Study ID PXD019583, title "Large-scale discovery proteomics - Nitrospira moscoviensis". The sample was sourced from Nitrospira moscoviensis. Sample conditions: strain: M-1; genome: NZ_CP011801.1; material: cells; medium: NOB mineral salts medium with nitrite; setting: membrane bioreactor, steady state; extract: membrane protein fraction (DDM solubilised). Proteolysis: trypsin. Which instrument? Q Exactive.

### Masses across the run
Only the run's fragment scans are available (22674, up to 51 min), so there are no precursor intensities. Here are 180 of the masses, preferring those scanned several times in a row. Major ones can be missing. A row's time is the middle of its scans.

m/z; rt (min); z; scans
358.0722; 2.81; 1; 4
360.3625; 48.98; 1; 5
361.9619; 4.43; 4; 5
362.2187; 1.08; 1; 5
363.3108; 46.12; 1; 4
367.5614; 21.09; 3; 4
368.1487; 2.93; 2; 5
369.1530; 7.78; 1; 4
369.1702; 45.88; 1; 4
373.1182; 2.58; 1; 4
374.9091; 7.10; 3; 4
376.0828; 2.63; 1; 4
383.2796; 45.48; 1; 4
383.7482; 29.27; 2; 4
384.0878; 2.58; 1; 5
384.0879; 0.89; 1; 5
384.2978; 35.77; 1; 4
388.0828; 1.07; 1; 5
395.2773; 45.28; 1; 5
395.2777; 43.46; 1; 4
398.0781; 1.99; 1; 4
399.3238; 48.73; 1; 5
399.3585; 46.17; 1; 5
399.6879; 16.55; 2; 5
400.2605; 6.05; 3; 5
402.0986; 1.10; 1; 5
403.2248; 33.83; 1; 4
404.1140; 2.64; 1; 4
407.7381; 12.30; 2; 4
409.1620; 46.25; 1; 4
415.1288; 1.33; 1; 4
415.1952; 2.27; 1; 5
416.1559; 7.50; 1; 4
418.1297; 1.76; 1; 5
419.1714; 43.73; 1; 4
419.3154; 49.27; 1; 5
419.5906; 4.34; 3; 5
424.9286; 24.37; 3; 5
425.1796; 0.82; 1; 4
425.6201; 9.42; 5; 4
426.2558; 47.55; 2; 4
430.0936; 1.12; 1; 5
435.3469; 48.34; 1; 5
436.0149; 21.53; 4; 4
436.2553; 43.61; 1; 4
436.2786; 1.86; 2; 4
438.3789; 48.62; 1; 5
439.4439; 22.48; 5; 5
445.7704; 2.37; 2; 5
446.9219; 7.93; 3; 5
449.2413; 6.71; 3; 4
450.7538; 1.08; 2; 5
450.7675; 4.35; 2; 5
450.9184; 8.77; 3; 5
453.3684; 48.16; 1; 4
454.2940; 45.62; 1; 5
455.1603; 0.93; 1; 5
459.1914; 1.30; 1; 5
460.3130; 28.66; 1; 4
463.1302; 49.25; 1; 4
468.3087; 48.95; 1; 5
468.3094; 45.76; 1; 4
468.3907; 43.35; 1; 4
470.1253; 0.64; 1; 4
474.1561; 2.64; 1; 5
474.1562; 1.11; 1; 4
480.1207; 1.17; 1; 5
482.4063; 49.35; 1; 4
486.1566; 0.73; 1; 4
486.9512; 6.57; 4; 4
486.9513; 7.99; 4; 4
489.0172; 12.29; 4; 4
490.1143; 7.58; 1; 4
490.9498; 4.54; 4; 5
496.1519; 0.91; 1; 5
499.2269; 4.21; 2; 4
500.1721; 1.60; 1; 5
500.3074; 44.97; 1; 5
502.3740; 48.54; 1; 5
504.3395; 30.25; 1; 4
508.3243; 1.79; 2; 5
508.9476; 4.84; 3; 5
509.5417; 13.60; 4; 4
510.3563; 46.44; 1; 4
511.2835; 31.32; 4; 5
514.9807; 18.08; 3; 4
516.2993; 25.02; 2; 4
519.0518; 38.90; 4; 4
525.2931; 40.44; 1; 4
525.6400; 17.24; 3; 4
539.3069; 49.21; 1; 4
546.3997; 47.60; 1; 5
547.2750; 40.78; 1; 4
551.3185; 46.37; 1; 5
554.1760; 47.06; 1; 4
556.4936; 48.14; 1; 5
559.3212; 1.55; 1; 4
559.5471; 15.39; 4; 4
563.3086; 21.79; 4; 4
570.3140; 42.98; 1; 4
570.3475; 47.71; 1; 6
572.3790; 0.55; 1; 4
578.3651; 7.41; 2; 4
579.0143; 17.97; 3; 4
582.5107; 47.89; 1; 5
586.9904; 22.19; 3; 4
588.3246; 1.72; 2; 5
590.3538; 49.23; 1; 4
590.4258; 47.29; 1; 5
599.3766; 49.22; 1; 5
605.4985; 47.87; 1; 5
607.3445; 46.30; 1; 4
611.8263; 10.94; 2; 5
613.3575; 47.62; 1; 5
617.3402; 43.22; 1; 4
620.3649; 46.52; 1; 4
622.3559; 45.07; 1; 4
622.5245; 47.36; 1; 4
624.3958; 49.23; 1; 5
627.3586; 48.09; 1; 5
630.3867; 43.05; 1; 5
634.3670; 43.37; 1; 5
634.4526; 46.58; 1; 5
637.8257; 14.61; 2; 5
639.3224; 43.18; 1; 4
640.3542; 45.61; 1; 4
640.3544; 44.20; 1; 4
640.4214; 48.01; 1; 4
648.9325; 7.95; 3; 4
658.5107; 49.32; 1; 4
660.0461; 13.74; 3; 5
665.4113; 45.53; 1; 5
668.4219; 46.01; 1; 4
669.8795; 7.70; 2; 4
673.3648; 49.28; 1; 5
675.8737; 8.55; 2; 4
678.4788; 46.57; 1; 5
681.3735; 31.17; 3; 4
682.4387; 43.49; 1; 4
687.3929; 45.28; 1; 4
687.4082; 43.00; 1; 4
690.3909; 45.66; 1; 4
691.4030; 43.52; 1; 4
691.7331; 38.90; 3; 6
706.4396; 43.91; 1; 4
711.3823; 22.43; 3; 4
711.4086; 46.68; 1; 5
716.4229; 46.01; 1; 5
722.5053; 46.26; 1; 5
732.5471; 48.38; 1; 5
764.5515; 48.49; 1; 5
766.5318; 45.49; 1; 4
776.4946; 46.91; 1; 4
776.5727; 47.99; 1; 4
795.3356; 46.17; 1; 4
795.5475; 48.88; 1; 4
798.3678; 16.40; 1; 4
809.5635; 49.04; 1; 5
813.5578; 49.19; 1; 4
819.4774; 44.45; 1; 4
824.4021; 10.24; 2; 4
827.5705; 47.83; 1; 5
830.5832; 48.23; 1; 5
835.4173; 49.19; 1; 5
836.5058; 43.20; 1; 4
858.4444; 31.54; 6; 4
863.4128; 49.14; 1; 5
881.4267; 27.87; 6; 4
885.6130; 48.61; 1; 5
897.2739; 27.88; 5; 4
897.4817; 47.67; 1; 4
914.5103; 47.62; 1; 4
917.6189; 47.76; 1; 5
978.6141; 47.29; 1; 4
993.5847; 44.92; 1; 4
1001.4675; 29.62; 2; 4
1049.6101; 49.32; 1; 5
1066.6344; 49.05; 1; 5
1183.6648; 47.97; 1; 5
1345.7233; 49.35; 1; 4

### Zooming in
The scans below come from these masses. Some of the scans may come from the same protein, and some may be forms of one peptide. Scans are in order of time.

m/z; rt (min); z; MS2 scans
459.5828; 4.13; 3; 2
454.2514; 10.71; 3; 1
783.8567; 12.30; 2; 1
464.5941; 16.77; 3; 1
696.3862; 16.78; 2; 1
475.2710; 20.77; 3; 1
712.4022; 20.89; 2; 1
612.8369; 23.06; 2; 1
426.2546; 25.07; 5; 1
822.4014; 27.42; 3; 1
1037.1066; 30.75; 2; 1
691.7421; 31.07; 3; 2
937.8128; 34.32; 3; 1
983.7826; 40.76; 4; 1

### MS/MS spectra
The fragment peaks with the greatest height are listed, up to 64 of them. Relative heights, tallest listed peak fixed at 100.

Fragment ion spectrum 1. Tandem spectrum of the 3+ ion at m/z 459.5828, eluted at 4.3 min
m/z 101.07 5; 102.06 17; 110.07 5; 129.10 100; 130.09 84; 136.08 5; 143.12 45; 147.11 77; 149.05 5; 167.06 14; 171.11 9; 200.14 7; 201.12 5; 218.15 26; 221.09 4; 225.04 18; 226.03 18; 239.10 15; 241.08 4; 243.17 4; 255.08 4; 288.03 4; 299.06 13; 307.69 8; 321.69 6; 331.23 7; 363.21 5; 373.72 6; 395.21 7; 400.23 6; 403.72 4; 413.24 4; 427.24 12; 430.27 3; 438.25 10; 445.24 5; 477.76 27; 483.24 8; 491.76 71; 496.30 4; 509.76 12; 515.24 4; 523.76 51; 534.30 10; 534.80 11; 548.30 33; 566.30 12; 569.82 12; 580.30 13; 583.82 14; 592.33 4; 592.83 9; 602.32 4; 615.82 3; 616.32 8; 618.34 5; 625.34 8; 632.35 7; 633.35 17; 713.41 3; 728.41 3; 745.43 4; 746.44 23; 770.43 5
Putative peptide: RVRTEM[Oxidation]QELAK - 90%
Protein: Multidrug efflux system protein (NITMOv2_0025, A0A0K2G6J6)
Fragment ions: 147.11: y1, 218.15: y2, 331.23: y3, 321.69: b5^2, 395.21: b6^2, 523.76: b8^2, 580.30: b9^2, 615.82: b10^2, 129.10: y1-H2O, 130.09: y1-NH3, 200.14: y2-H2O, 201.12: y2-NH3, 496.30: b4-NH3, 625.34: b5-NH3, 515.24: b8-NH3^2, 438.25: p-CH4SO^3, 101.07: imm Q, 102.06: imm E

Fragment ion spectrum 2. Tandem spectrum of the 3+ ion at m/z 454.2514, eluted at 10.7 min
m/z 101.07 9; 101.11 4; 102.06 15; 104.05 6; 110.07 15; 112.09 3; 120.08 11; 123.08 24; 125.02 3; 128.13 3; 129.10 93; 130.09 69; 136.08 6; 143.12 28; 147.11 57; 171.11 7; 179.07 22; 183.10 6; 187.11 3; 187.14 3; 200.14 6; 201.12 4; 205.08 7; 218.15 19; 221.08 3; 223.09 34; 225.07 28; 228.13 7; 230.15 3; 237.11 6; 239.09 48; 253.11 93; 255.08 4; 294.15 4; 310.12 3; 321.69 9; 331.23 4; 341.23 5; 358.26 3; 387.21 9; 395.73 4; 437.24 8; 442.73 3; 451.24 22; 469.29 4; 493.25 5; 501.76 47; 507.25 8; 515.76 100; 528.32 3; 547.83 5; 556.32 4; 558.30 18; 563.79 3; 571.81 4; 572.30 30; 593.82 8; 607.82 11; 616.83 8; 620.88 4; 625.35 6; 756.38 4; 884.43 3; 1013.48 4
Against scan 1, the neutral mass is about 15.99 Da lighter. Shared peaks include that scan's b5^2, y1, y2 and y3. Shifted by that mass, divided by the ion's charge: that scan's b6^2 to 387.21, b8^2 to 515.76, b9^2 to 572.30, b10^2 to 607.82.
Putative peptide: RVRTEMQELAK - 98%
Protein: Multidrug efflux system protein (NITMOv2_0025, A0A0K2G6J6)
Fragment ions: 147.11: y1, 218.15: y2, 331.23: y3, 321.69: b5^2, 387.21: b6^2, 451.24: b7^2, 515.76: b8^2, 572.30: b9^2, 607.82: b10^2, 129.10: y1-H2O, 130.09: y1-NH3, 200.14: y2-H2O, 201.12: y2-NH3, 593.82: y10-H2O^2, 625.35: b5-NH3, 756.38: b6-NH3, 442.73: b7-NH3^2, 1013.48: b8-NH3, 507.25: b8-NH3^2, 563.79: b9-NH3^2, 101.07: imm Q, 101.11: imm K, 102.06: imm E, 104.05: imm M, 112.09: imm R-NH3

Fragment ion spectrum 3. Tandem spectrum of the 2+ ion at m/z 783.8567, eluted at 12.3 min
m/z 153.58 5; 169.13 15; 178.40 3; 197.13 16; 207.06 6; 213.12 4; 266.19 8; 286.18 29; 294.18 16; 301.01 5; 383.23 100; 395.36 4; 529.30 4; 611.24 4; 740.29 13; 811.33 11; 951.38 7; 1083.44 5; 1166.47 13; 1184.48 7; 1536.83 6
Putative peptide: AEADSHEASAGGTPPVA - 90%
Protein: Uncharacterized protein (NITMOv2_3648, A0A0K2GGF6)
Fragment ions: 286.18: y3, 383.23: y4, 611.24: b6, 740.29: b7, 811.33: b8, 1083.44: b12, 1184.48: b13, 951.38: b10-H2O, 1166.47: b13-H2O, 169.13: internal-PV-CO, 197.13: internal-PV, 294.18: internal-PPV

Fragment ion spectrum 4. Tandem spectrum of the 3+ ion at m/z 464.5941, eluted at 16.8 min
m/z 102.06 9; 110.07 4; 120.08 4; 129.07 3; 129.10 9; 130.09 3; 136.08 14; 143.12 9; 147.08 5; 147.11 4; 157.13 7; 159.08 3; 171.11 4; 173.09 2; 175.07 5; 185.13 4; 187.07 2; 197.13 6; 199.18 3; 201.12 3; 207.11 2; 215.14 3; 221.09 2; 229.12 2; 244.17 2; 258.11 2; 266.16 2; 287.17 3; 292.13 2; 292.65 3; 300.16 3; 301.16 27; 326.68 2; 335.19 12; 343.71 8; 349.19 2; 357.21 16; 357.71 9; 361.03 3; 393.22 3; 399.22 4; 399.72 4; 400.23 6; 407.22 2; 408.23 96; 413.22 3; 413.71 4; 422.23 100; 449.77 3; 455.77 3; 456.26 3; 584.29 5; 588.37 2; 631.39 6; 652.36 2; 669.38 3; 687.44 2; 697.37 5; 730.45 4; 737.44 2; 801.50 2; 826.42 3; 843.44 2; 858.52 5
Putative peptide: LADAYGAVGLRASK - 90%
Protein: Acetolactate synthase (ilvI, A0A0K2G8J7)
Fragment ions: 147.11: y1, 631.39: y6, 730.45: y7, 801.50: y8, 858.52: y9, 185.13: b2, 300.16: b3, 129.10: y1-H2O, 130.09: y1-NH3, 157.13: a2, 136.08: imm Y

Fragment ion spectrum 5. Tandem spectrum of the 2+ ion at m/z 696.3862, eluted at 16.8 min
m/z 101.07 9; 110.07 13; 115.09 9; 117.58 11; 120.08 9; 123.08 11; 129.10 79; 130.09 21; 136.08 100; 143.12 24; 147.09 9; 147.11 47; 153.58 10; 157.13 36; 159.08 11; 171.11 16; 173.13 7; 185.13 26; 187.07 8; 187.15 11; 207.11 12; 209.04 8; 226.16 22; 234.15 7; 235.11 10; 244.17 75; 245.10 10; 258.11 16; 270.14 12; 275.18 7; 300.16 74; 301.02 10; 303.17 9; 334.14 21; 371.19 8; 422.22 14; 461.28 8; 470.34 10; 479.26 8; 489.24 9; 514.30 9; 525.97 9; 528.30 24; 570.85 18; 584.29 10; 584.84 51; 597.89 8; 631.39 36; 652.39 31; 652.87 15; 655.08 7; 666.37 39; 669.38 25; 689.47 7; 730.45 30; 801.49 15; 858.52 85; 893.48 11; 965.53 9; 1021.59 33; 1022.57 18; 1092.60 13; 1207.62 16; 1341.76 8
The same neutral mass as scan 4, in a different charge state and at about the same time. Recurring here: that scan's b2, b3, y1, y6, y7, y8 and y9.
Putative peptide: LADAYGAVGLRASK - 99%
Protein: Acetolactate synthase (ilvI, A0A0K2G8J7)
Fragment ions: 147.11: y1, 234.15: y2, 461.28: y4, 631.39: y6, 730.45: y7, 801.49: y8, 858.52: y9, 1021.59: y10, 1092.60: y11, 1207.62: y12, 185.13: b2, 300.16: b3, 371.19: b4, 129.10: y1-H2O, 130.09: y1-NH3, 157.13: a2, 143.12: internal-AV-CO, 159.08: internal-AS, 171.11: internal-AV, 187.07: internal-AD, 207.11: internal-AY-CO, 235.11: internal-AY, 258.11: internal-ADA, 136.08: imm Y

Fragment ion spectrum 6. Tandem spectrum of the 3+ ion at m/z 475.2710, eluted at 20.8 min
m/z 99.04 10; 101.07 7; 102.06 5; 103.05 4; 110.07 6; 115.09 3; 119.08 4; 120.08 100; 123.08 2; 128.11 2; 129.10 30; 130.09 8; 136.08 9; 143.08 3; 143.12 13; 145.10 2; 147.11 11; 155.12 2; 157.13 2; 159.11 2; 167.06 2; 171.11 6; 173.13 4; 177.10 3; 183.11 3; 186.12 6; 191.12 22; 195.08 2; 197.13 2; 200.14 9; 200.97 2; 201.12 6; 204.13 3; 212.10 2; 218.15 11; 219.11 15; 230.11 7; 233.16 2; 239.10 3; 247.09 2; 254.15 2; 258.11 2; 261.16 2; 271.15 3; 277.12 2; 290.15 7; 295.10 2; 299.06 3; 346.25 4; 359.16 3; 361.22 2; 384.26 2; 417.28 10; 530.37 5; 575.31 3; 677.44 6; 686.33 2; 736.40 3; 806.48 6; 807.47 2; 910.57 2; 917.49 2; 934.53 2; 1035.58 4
Putative peptide: FAAVTQEFIAKAK - 99%
Protein: Multidrug efflux system protein (NITMOv2_0025, A0A0K2G6J6)
Fragment ions: 147.11: y1, 218.15: y2, 346.25: y3, 417.28: y4, 530.37: y5, 677.44: y6, 806.48: y7, 934.53: y8, 1035.58: y9, 219.11: b2, 290.15: b3, 129.10: y1-H2O, 130.09: y1-NH3, 200.14: y2-H2O, 201.12: y2-NH3, 191.12: a2, 115.09: internal-AA-CO, 143.08: internal-AA, 143.12: internal-AV-CO, 171.11: internal-AV, 212.10: internal-TQ-H2O, 230.11: internal-TQ, 233.16: internal-FI-CO, 258.11: internal-QE, 261.16: internal-FI, 277.12: internal-EF, 359.16: internal-TQE, 384.26: internal-IAKA, 101.07: imm Q, 102.06: imm E, 120.08: imm F

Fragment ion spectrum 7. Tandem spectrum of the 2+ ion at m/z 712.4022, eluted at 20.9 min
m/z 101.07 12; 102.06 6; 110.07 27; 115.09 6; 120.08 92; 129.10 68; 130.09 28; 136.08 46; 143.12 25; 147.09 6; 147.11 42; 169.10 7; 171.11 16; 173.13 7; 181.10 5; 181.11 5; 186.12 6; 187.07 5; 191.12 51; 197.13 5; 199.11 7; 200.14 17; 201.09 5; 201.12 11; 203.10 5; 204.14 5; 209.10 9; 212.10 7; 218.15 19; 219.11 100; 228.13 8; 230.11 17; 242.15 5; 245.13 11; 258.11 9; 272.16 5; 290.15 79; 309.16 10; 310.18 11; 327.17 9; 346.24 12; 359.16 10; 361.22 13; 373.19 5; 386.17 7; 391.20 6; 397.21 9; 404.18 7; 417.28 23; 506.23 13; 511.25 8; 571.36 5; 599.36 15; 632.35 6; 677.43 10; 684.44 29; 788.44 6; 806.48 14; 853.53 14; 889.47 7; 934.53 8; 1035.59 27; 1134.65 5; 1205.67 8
The same neutral mass as scan 6, in a different charge state and at about the same time. Recurring here: scan 6's y1, y2, y3, y4, y6, y7, y8 and y9.
Putative peptide: FAAVTQEFIAKAK - 99%
Protein: Multidrug efflux system protein (NITMOv2_0025, A0A0K2G6J6)
Fragment ions: 147.11: y1, 218.15: y2, 346.24: y3, 417.28: y4, 677.43: y6, 806.48: y7, 934.53: y8, 1035.59: y9, 1134.65: y10, 219.11: b2, 290.15: b3, 129.10: y1-H2O, 130.09: y1-NH3, 200.14: y2-H2O, 201.12: y2-NH3, 191.12: a2, 143.12: internal-AV-CO, 171.11: internal-AV, 212.10: internal-TQ-H2O, 230.11: internal-TQ, 242.15: internal-AAV, 258.11: internal-QE, 272.16: internal-AVT, 359.16: internal-TQE, 506.23: internal-TQEF, 101.07: imm Q, 102.06: imm E, 120.08: imm F

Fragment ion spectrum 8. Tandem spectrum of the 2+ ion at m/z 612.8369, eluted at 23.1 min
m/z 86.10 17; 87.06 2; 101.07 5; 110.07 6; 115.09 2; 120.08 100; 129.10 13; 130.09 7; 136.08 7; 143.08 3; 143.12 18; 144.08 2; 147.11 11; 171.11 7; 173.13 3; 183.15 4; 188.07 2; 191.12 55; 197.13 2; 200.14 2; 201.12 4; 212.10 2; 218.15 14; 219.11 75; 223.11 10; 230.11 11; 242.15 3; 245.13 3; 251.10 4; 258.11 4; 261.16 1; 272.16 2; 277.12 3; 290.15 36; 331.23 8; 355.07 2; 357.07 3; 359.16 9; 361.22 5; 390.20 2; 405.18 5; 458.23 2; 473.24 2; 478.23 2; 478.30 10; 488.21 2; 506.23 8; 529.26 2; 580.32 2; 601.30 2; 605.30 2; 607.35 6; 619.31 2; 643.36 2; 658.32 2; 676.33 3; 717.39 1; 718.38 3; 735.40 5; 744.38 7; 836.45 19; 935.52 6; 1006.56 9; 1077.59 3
Against scan 7, this peptide measures about 199.13 Da lighter. Recurring here: scan 7's b2, b3, y1 and y2. Moved by the same mass: that scan's y6 to 478.30 (y4 here), y7 to 607.35 (y5 here), y8 to 735.40 (y6 here), y9 to 836.45 (y7 here), y10 to 935.52 (y8 here).
Putative peptide: FAAVTQEFIAK - 99%
Protein: Multidrug efflux system protein (NITMOv2_0025, A0A0K2G6J6)
Fragment ions: 147.11: y1, 218.15: y2, 331.23: y3, 478.30: y4, 607.35: y5, 735.40: y6, 836.45: y7, 935.52: y8, 1006.56: y9, 1077.59: y10, 219.11: b2, 290.15: b3, 129.10: y1-H2O, 130.09: y1-NH3, 200.14: y2-H2O, 201.12: y2-NH3, 717.39: y6-H2O, 718.38: y6-NH3, 601.30: b6-NH3, 191.12: a2, 115.09: internal-AA-CO, 143.08: internal-AA, 143.12: internal-AV-CO, 171.11: internal-AV, 212.10: internal-TQ-H2O, 230.11: internal-TQ, 242.15: internal-AAV, 258.11: internal-QE, 261.16: internal-FI, 272.16: internal-AVT, 277.12: internal-EF, 359.16: internal-TQE, 390.20: internal-EFI, 405.18: internal-QEF, 458.23: internal-VTQE, 506.23: internal-TQEF, 86.10: imm L/I, 101.07: imm Q, 120.08: imm F

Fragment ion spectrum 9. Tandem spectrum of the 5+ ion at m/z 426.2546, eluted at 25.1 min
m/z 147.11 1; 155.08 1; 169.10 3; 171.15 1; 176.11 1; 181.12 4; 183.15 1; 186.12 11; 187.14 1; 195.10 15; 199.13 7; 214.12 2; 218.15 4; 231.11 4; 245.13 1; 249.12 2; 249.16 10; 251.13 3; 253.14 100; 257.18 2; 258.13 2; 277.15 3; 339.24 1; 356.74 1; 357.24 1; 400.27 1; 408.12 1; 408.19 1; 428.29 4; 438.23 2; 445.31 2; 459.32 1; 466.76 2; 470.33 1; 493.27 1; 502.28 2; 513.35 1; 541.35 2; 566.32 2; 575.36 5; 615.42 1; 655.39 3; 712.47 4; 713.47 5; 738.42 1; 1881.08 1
Putative peptide: not identified

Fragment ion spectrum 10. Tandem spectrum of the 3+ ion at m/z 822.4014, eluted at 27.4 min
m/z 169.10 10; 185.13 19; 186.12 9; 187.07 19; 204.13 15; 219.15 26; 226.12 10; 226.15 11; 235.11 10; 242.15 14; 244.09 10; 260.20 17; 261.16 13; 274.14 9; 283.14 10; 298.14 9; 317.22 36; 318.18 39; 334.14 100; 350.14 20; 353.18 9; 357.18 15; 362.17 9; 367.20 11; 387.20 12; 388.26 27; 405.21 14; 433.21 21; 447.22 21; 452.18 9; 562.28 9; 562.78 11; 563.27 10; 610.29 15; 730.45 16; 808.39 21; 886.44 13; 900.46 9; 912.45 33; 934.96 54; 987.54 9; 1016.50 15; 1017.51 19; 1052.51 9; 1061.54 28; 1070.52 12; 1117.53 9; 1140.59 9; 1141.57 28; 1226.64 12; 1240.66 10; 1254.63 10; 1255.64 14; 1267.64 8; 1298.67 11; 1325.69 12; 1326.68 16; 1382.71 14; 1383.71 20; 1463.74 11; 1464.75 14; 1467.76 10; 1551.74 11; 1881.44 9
Putative peptide: ADFVYPSSVSIRGYNPTYEGNK isolated at M+1 - 90%
Protein: Acetolactate synthase (ilvI, A0A0K2G8J7)
Fragment ions: 261.16: y2, 318.18: y3, 447.22: y4, 610.29: y5, 808.39: y7, 886.44: y16^2, 934.96: y17^2, 1016.50: y18^2, 187.07: b2, 334.14: b3, 433.21: b4, 405.21: a4, 274.14: internal-SSV, 350.14: internal-YEG, 362.17: internal-DFV

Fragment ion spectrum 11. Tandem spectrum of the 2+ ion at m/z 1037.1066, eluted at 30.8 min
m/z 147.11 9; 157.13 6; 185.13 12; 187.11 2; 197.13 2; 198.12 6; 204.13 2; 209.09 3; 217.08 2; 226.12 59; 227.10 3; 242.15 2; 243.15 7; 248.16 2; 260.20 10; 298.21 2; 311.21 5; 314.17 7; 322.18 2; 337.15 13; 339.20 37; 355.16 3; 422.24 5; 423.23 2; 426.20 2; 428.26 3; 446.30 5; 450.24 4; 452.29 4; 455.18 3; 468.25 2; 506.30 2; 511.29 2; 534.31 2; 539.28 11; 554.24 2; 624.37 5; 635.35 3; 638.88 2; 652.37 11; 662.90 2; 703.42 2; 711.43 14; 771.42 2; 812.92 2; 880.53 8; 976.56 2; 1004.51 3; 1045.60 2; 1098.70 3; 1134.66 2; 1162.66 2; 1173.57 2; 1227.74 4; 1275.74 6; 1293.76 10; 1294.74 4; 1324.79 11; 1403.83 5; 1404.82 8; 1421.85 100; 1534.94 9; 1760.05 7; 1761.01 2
Putative peptide: LAEPQLPPEVVRQGISVLK - 99%
Protein: Multidrug efflux system protein (NITMOv2_0025, A0A0K2G6J6)
Fragment ions: 147.11: y1, 260.20: y2, 446.30: y4, 1098.70: y10, 1227.74: y11, 1324.79: y12, 662.90: y12^2, 1421.85: y13, 711.43: y13^2, 1534.94: y14, 1760.05: y16, 880.53: y16^2, 185.13: b2, 314.17: b3, 539.28: b5, 652.37: b6, 1403.83: y13-H2O, 1404.82: y13-NH3, 635.35: b6-NH3, 157.13: a2, 511.29: a5, 624.37: a6, 187.11: internal-SV, 198.12: internal-PQ-CO, 209.09: internal-EP-H2O, 226.12: internal-PQ, 227.10: internal-EP, 242.15: internal-QL, 337.15: internal-EPQ-H2O, 339.20: internal-PQL, 355.16: internal-EPQ, 423.23: internal-PPEV, 426.20: internal-AEPQ, 468.25: internal-EPQL

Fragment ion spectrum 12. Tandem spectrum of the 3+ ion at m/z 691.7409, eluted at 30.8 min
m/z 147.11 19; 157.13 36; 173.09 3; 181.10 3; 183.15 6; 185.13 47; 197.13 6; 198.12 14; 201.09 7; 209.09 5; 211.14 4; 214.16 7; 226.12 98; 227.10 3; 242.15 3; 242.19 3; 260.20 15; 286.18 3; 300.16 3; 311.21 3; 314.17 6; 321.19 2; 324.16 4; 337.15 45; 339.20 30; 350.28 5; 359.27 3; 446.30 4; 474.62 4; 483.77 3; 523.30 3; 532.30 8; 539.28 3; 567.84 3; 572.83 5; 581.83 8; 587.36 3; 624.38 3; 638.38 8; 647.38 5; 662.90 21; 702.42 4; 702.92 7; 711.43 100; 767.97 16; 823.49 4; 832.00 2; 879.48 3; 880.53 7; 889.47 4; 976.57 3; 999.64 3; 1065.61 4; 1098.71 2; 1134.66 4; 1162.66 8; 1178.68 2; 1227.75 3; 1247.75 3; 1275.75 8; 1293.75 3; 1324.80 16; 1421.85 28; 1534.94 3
Same neutral mass as scan 11, in a different charge state and at about the same time. Shared peaks include that scan's y10, y11, y12, y12^2, y13, y13^2, y14 and y16^2.
Putative peptide: LAEPQLPPEVVRQGISVLK - 99%
Protein: Multidrug efflux system protein (NITMOv2_0025, A0A0K2G6J6)
Fragment ions: 147.11: y1, 260.20: y2, 359.27: y3, 446.30: y4, 999.64: y9, 1098.71: y10, 1227.75: y11, 1324.80: y12, 662.90: y12^2, 1421.85: y13, 711.43: y13^2, 1534.94: y14, 767.97: y14^2, 832.00: y15^2, 880.53: y16^2, 587.36: y16^3, 185.13: b2, 314.17: b3, 539.28: b5, 242.19: y2-H2O, 702.42: y13-H2O^2, 702.92: y13-NH3^2, 823.49: y15-NH3^2, 157.13: a2, 286.18: a3, 173.09: internal-AE-CO, 183.15: internal-LP-CO, 198.12: internal-PQ-CO, 201.09: internal-AE, 209.09: internal-EP-H2O, 211.14: internal-LP, 214.16: internal-QL-CO, 226.12: internal-PQ, 227.10: internal-EP, 242.15: internal-QL, 324.16: internal-PPE, 339.20: internal-PQL

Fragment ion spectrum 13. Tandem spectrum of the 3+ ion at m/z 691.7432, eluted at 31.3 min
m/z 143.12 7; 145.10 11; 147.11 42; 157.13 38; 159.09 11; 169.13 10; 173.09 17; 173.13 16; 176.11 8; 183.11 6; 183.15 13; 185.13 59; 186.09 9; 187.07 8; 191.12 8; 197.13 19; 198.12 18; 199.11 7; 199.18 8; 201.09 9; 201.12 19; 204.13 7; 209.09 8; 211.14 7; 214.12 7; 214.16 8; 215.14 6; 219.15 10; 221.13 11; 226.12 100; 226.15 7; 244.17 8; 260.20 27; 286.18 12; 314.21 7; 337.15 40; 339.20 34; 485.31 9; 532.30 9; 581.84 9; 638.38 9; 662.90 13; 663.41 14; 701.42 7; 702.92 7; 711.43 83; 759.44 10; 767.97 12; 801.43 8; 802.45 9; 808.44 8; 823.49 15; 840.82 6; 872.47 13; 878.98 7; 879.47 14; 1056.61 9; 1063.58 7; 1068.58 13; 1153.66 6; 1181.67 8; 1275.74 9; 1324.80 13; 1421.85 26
Same precursor as scan 12 and at about the same time. Shared peaks include scan 12's b2, y1, y2, y12, y12^2, y13, y13^2 and y14^2.
Putative peptide: LAEPQLPPEVVRQGISVLK - 90%
Protein: Multidrug efflux system protein (NITMOv2_0025, A0A0K2G6J6)
Fragment ions: 147.11: y1, 260.20: y2, 1324.80: y12, 662.90: y12^2, 1421.85: y13, 711.43: y13^2, 767.97: y14^2, 185.13: b2, 215.14: y4-NH3^2, 702.92: y13-NH3^2, 823.49: y15-NH3^2, 157.13: a2, 286.18: a3, 339.20: internal-PQL, 663.41: y12^2 iso1

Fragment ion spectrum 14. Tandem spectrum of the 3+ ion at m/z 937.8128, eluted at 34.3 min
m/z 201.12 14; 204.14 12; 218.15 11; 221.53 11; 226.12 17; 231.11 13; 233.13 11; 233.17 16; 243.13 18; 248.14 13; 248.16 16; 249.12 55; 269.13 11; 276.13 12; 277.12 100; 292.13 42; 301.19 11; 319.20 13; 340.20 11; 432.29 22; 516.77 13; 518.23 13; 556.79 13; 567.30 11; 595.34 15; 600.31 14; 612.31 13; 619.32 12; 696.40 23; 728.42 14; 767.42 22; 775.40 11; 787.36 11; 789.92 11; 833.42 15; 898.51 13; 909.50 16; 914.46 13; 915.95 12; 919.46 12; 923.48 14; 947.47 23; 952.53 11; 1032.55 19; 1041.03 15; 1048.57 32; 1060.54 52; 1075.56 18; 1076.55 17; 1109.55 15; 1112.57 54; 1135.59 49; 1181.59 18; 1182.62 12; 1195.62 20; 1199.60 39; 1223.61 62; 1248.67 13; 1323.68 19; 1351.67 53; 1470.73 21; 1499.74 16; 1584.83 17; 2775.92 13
Putative peptide: FEIESRQGLYQFISPTM[Oxidation]ATYLATK isolated at M+1 - 99%
Protein: PIN domain-containing protein (NITMOv2_3173, A0A0K2GG26)
Fragment ions: 248.16: y2, 319.20: y3, 432.29: y4, 595.34: y5, 696.40: y6, 767.42: y7, 914.46: y8, 1112.57: y10, 556.79: y10^2, 1199.60: y11, 600.31: y11^2, 277.12: b2, 947.47: b8, 1060.54: b9, 1223.61: b10, 612.31: b10^2, 1351.67: b11, 301.19: y3-H2O, 1048.57: y10-CH4SO, 1181.59: y11-H2O, 923.48: y16-H2O^2, 1323.68: b23-H2O^2, 249.12: a2, 1032.55: a9, 1195.62: a10, 201.12: internal-IS, 243.13: internal-EI, 248.14: internal-QF-CO, 276.13: internal-QF, 292.13: internal-YQ, 518.23: internal-PTM[Oxidation]AT

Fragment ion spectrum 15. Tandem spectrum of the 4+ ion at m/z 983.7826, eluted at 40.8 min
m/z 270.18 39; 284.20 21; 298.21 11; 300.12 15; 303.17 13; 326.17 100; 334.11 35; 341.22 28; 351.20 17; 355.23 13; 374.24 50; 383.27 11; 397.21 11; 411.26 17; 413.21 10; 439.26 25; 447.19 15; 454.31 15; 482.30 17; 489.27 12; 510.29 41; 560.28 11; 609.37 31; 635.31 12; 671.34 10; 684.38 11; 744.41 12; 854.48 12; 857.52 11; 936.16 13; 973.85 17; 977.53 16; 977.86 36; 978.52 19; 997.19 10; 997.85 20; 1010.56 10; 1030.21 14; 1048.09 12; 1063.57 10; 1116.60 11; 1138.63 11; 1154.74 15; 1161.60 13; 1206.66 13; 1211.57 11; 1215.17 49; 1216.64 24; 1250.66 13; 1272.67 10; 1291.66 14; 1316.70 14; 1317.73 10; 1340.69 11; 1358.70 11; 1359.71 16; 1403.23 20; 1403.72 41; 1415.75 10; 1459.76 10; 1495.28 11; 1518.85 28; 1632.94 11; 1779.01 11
Putative peptide: FSPDLLAVVALSSSDPTHDTVFISNYALLRVIDNLK isolated at M+1 - 90%
Protein: Multidrug efflux system protein (NITMOv2_0025, A0A0K2G6J6)
Fragment ions: 374.24: y3, 489.27: y4, 857.52: y7, 1154.74: y10, 1518.85: y13, 1779.01: y15, 744.41: y19^3, 1215.17: y21^2, 1272.67: y22^2, 1359.71: y24^2, 1403.23: y25^2, 1459.76: y26^2, 1495.28: y27^2, 997.19: y27^3, 1030.21: y28^3, 447.19: b4, 560.28: b5, 1206.66: y21-NH3^2, 270.18: internal-AVV, 284.20: internal-LAV, 298.21: internal-LLA, 300.12: internal-SPD, 326.17: internal-PDL, 341.22: internal-AVVA, 383.27: internal-LAVV, 413.21: internal-SPDL, 439.26: internal-PDLL, 510.29: internal-PDLLA, 609.37: internal-PDLLAV, 1403.72: y25^2 iso1

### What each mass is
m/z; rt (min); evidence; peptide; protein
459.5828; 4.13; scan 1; RVRTEM[Oxidation]QELAK; Multidrug efflux system protein (A0A0K2G6J6)
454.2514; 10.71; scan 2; RVRTEMQELAK; Multidrug efflux system protein (A0A0K2G6J6)
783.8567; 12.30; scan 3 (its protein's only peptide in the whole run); AEADSHEASAGGTPPVA; Uncharacterized protein (A0A0K2GGF6) (rests on one peptide)
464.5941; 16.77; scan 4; LADAYGAVGLRASK; ilvI
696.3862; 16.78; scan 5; LADAYGAVGLRASK; ilvI
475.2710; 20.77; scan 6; FAAVTQEFIAKAK; Multidrug efflux system protein (A0A0K2G6J6)
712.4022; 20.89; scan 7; FAAVTQEFIAKAK; Multidrug efflux system protein (A0A0K2G6J6)
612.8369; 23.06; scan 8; FAAVTQEFIAK; Multidrug efflux system protein (A0A0K2G6J6)
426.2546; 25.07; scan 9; unassigned; -
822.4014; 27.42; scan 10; ADFVYPSSVSIRGYNPTYEGNK isolated at M+1; ilvI
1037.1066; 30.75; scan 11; LAEPQLPPEVVRQGISVLK; Multidrug efflux system protein (A0A0K2G6J6)
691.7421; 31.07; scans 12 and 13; LAEPQLPPEVVRQGISVLK; Multidrug efflux system protein (A0A0K2G6J6)
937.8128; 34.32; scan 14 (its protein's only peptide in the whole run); FEIESRQGLYQFISPTM[Oxidation]ATYLATK isolated at M+1; PIN domain-containing protein (A0A0K2GG26) (rests on one peptide)
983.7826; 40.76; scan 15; FSPDLLAVVALSSSDPTHDTVFISNYALLRVIDNLK isolated at M+1; Multidrug efflux system protein (A0A0K2G6J6)

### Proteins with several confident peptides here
- Scans 1, 2, 6, 7, 8, 11, 12, 13 and 15: 5 peptides of Multidrug efflux system protein (NITMOv2_0025, A0A0K2G6J6). These scans cover residues 114-168, 307-317 and 692-704 of its 1084 residues.
- Scans 4, 5 and 10: 2 peptides of Acetolactate synthase (ilvI, A0A0K2G8J7). These scans cover residues 169-190 and 506-519 of its 591 residues.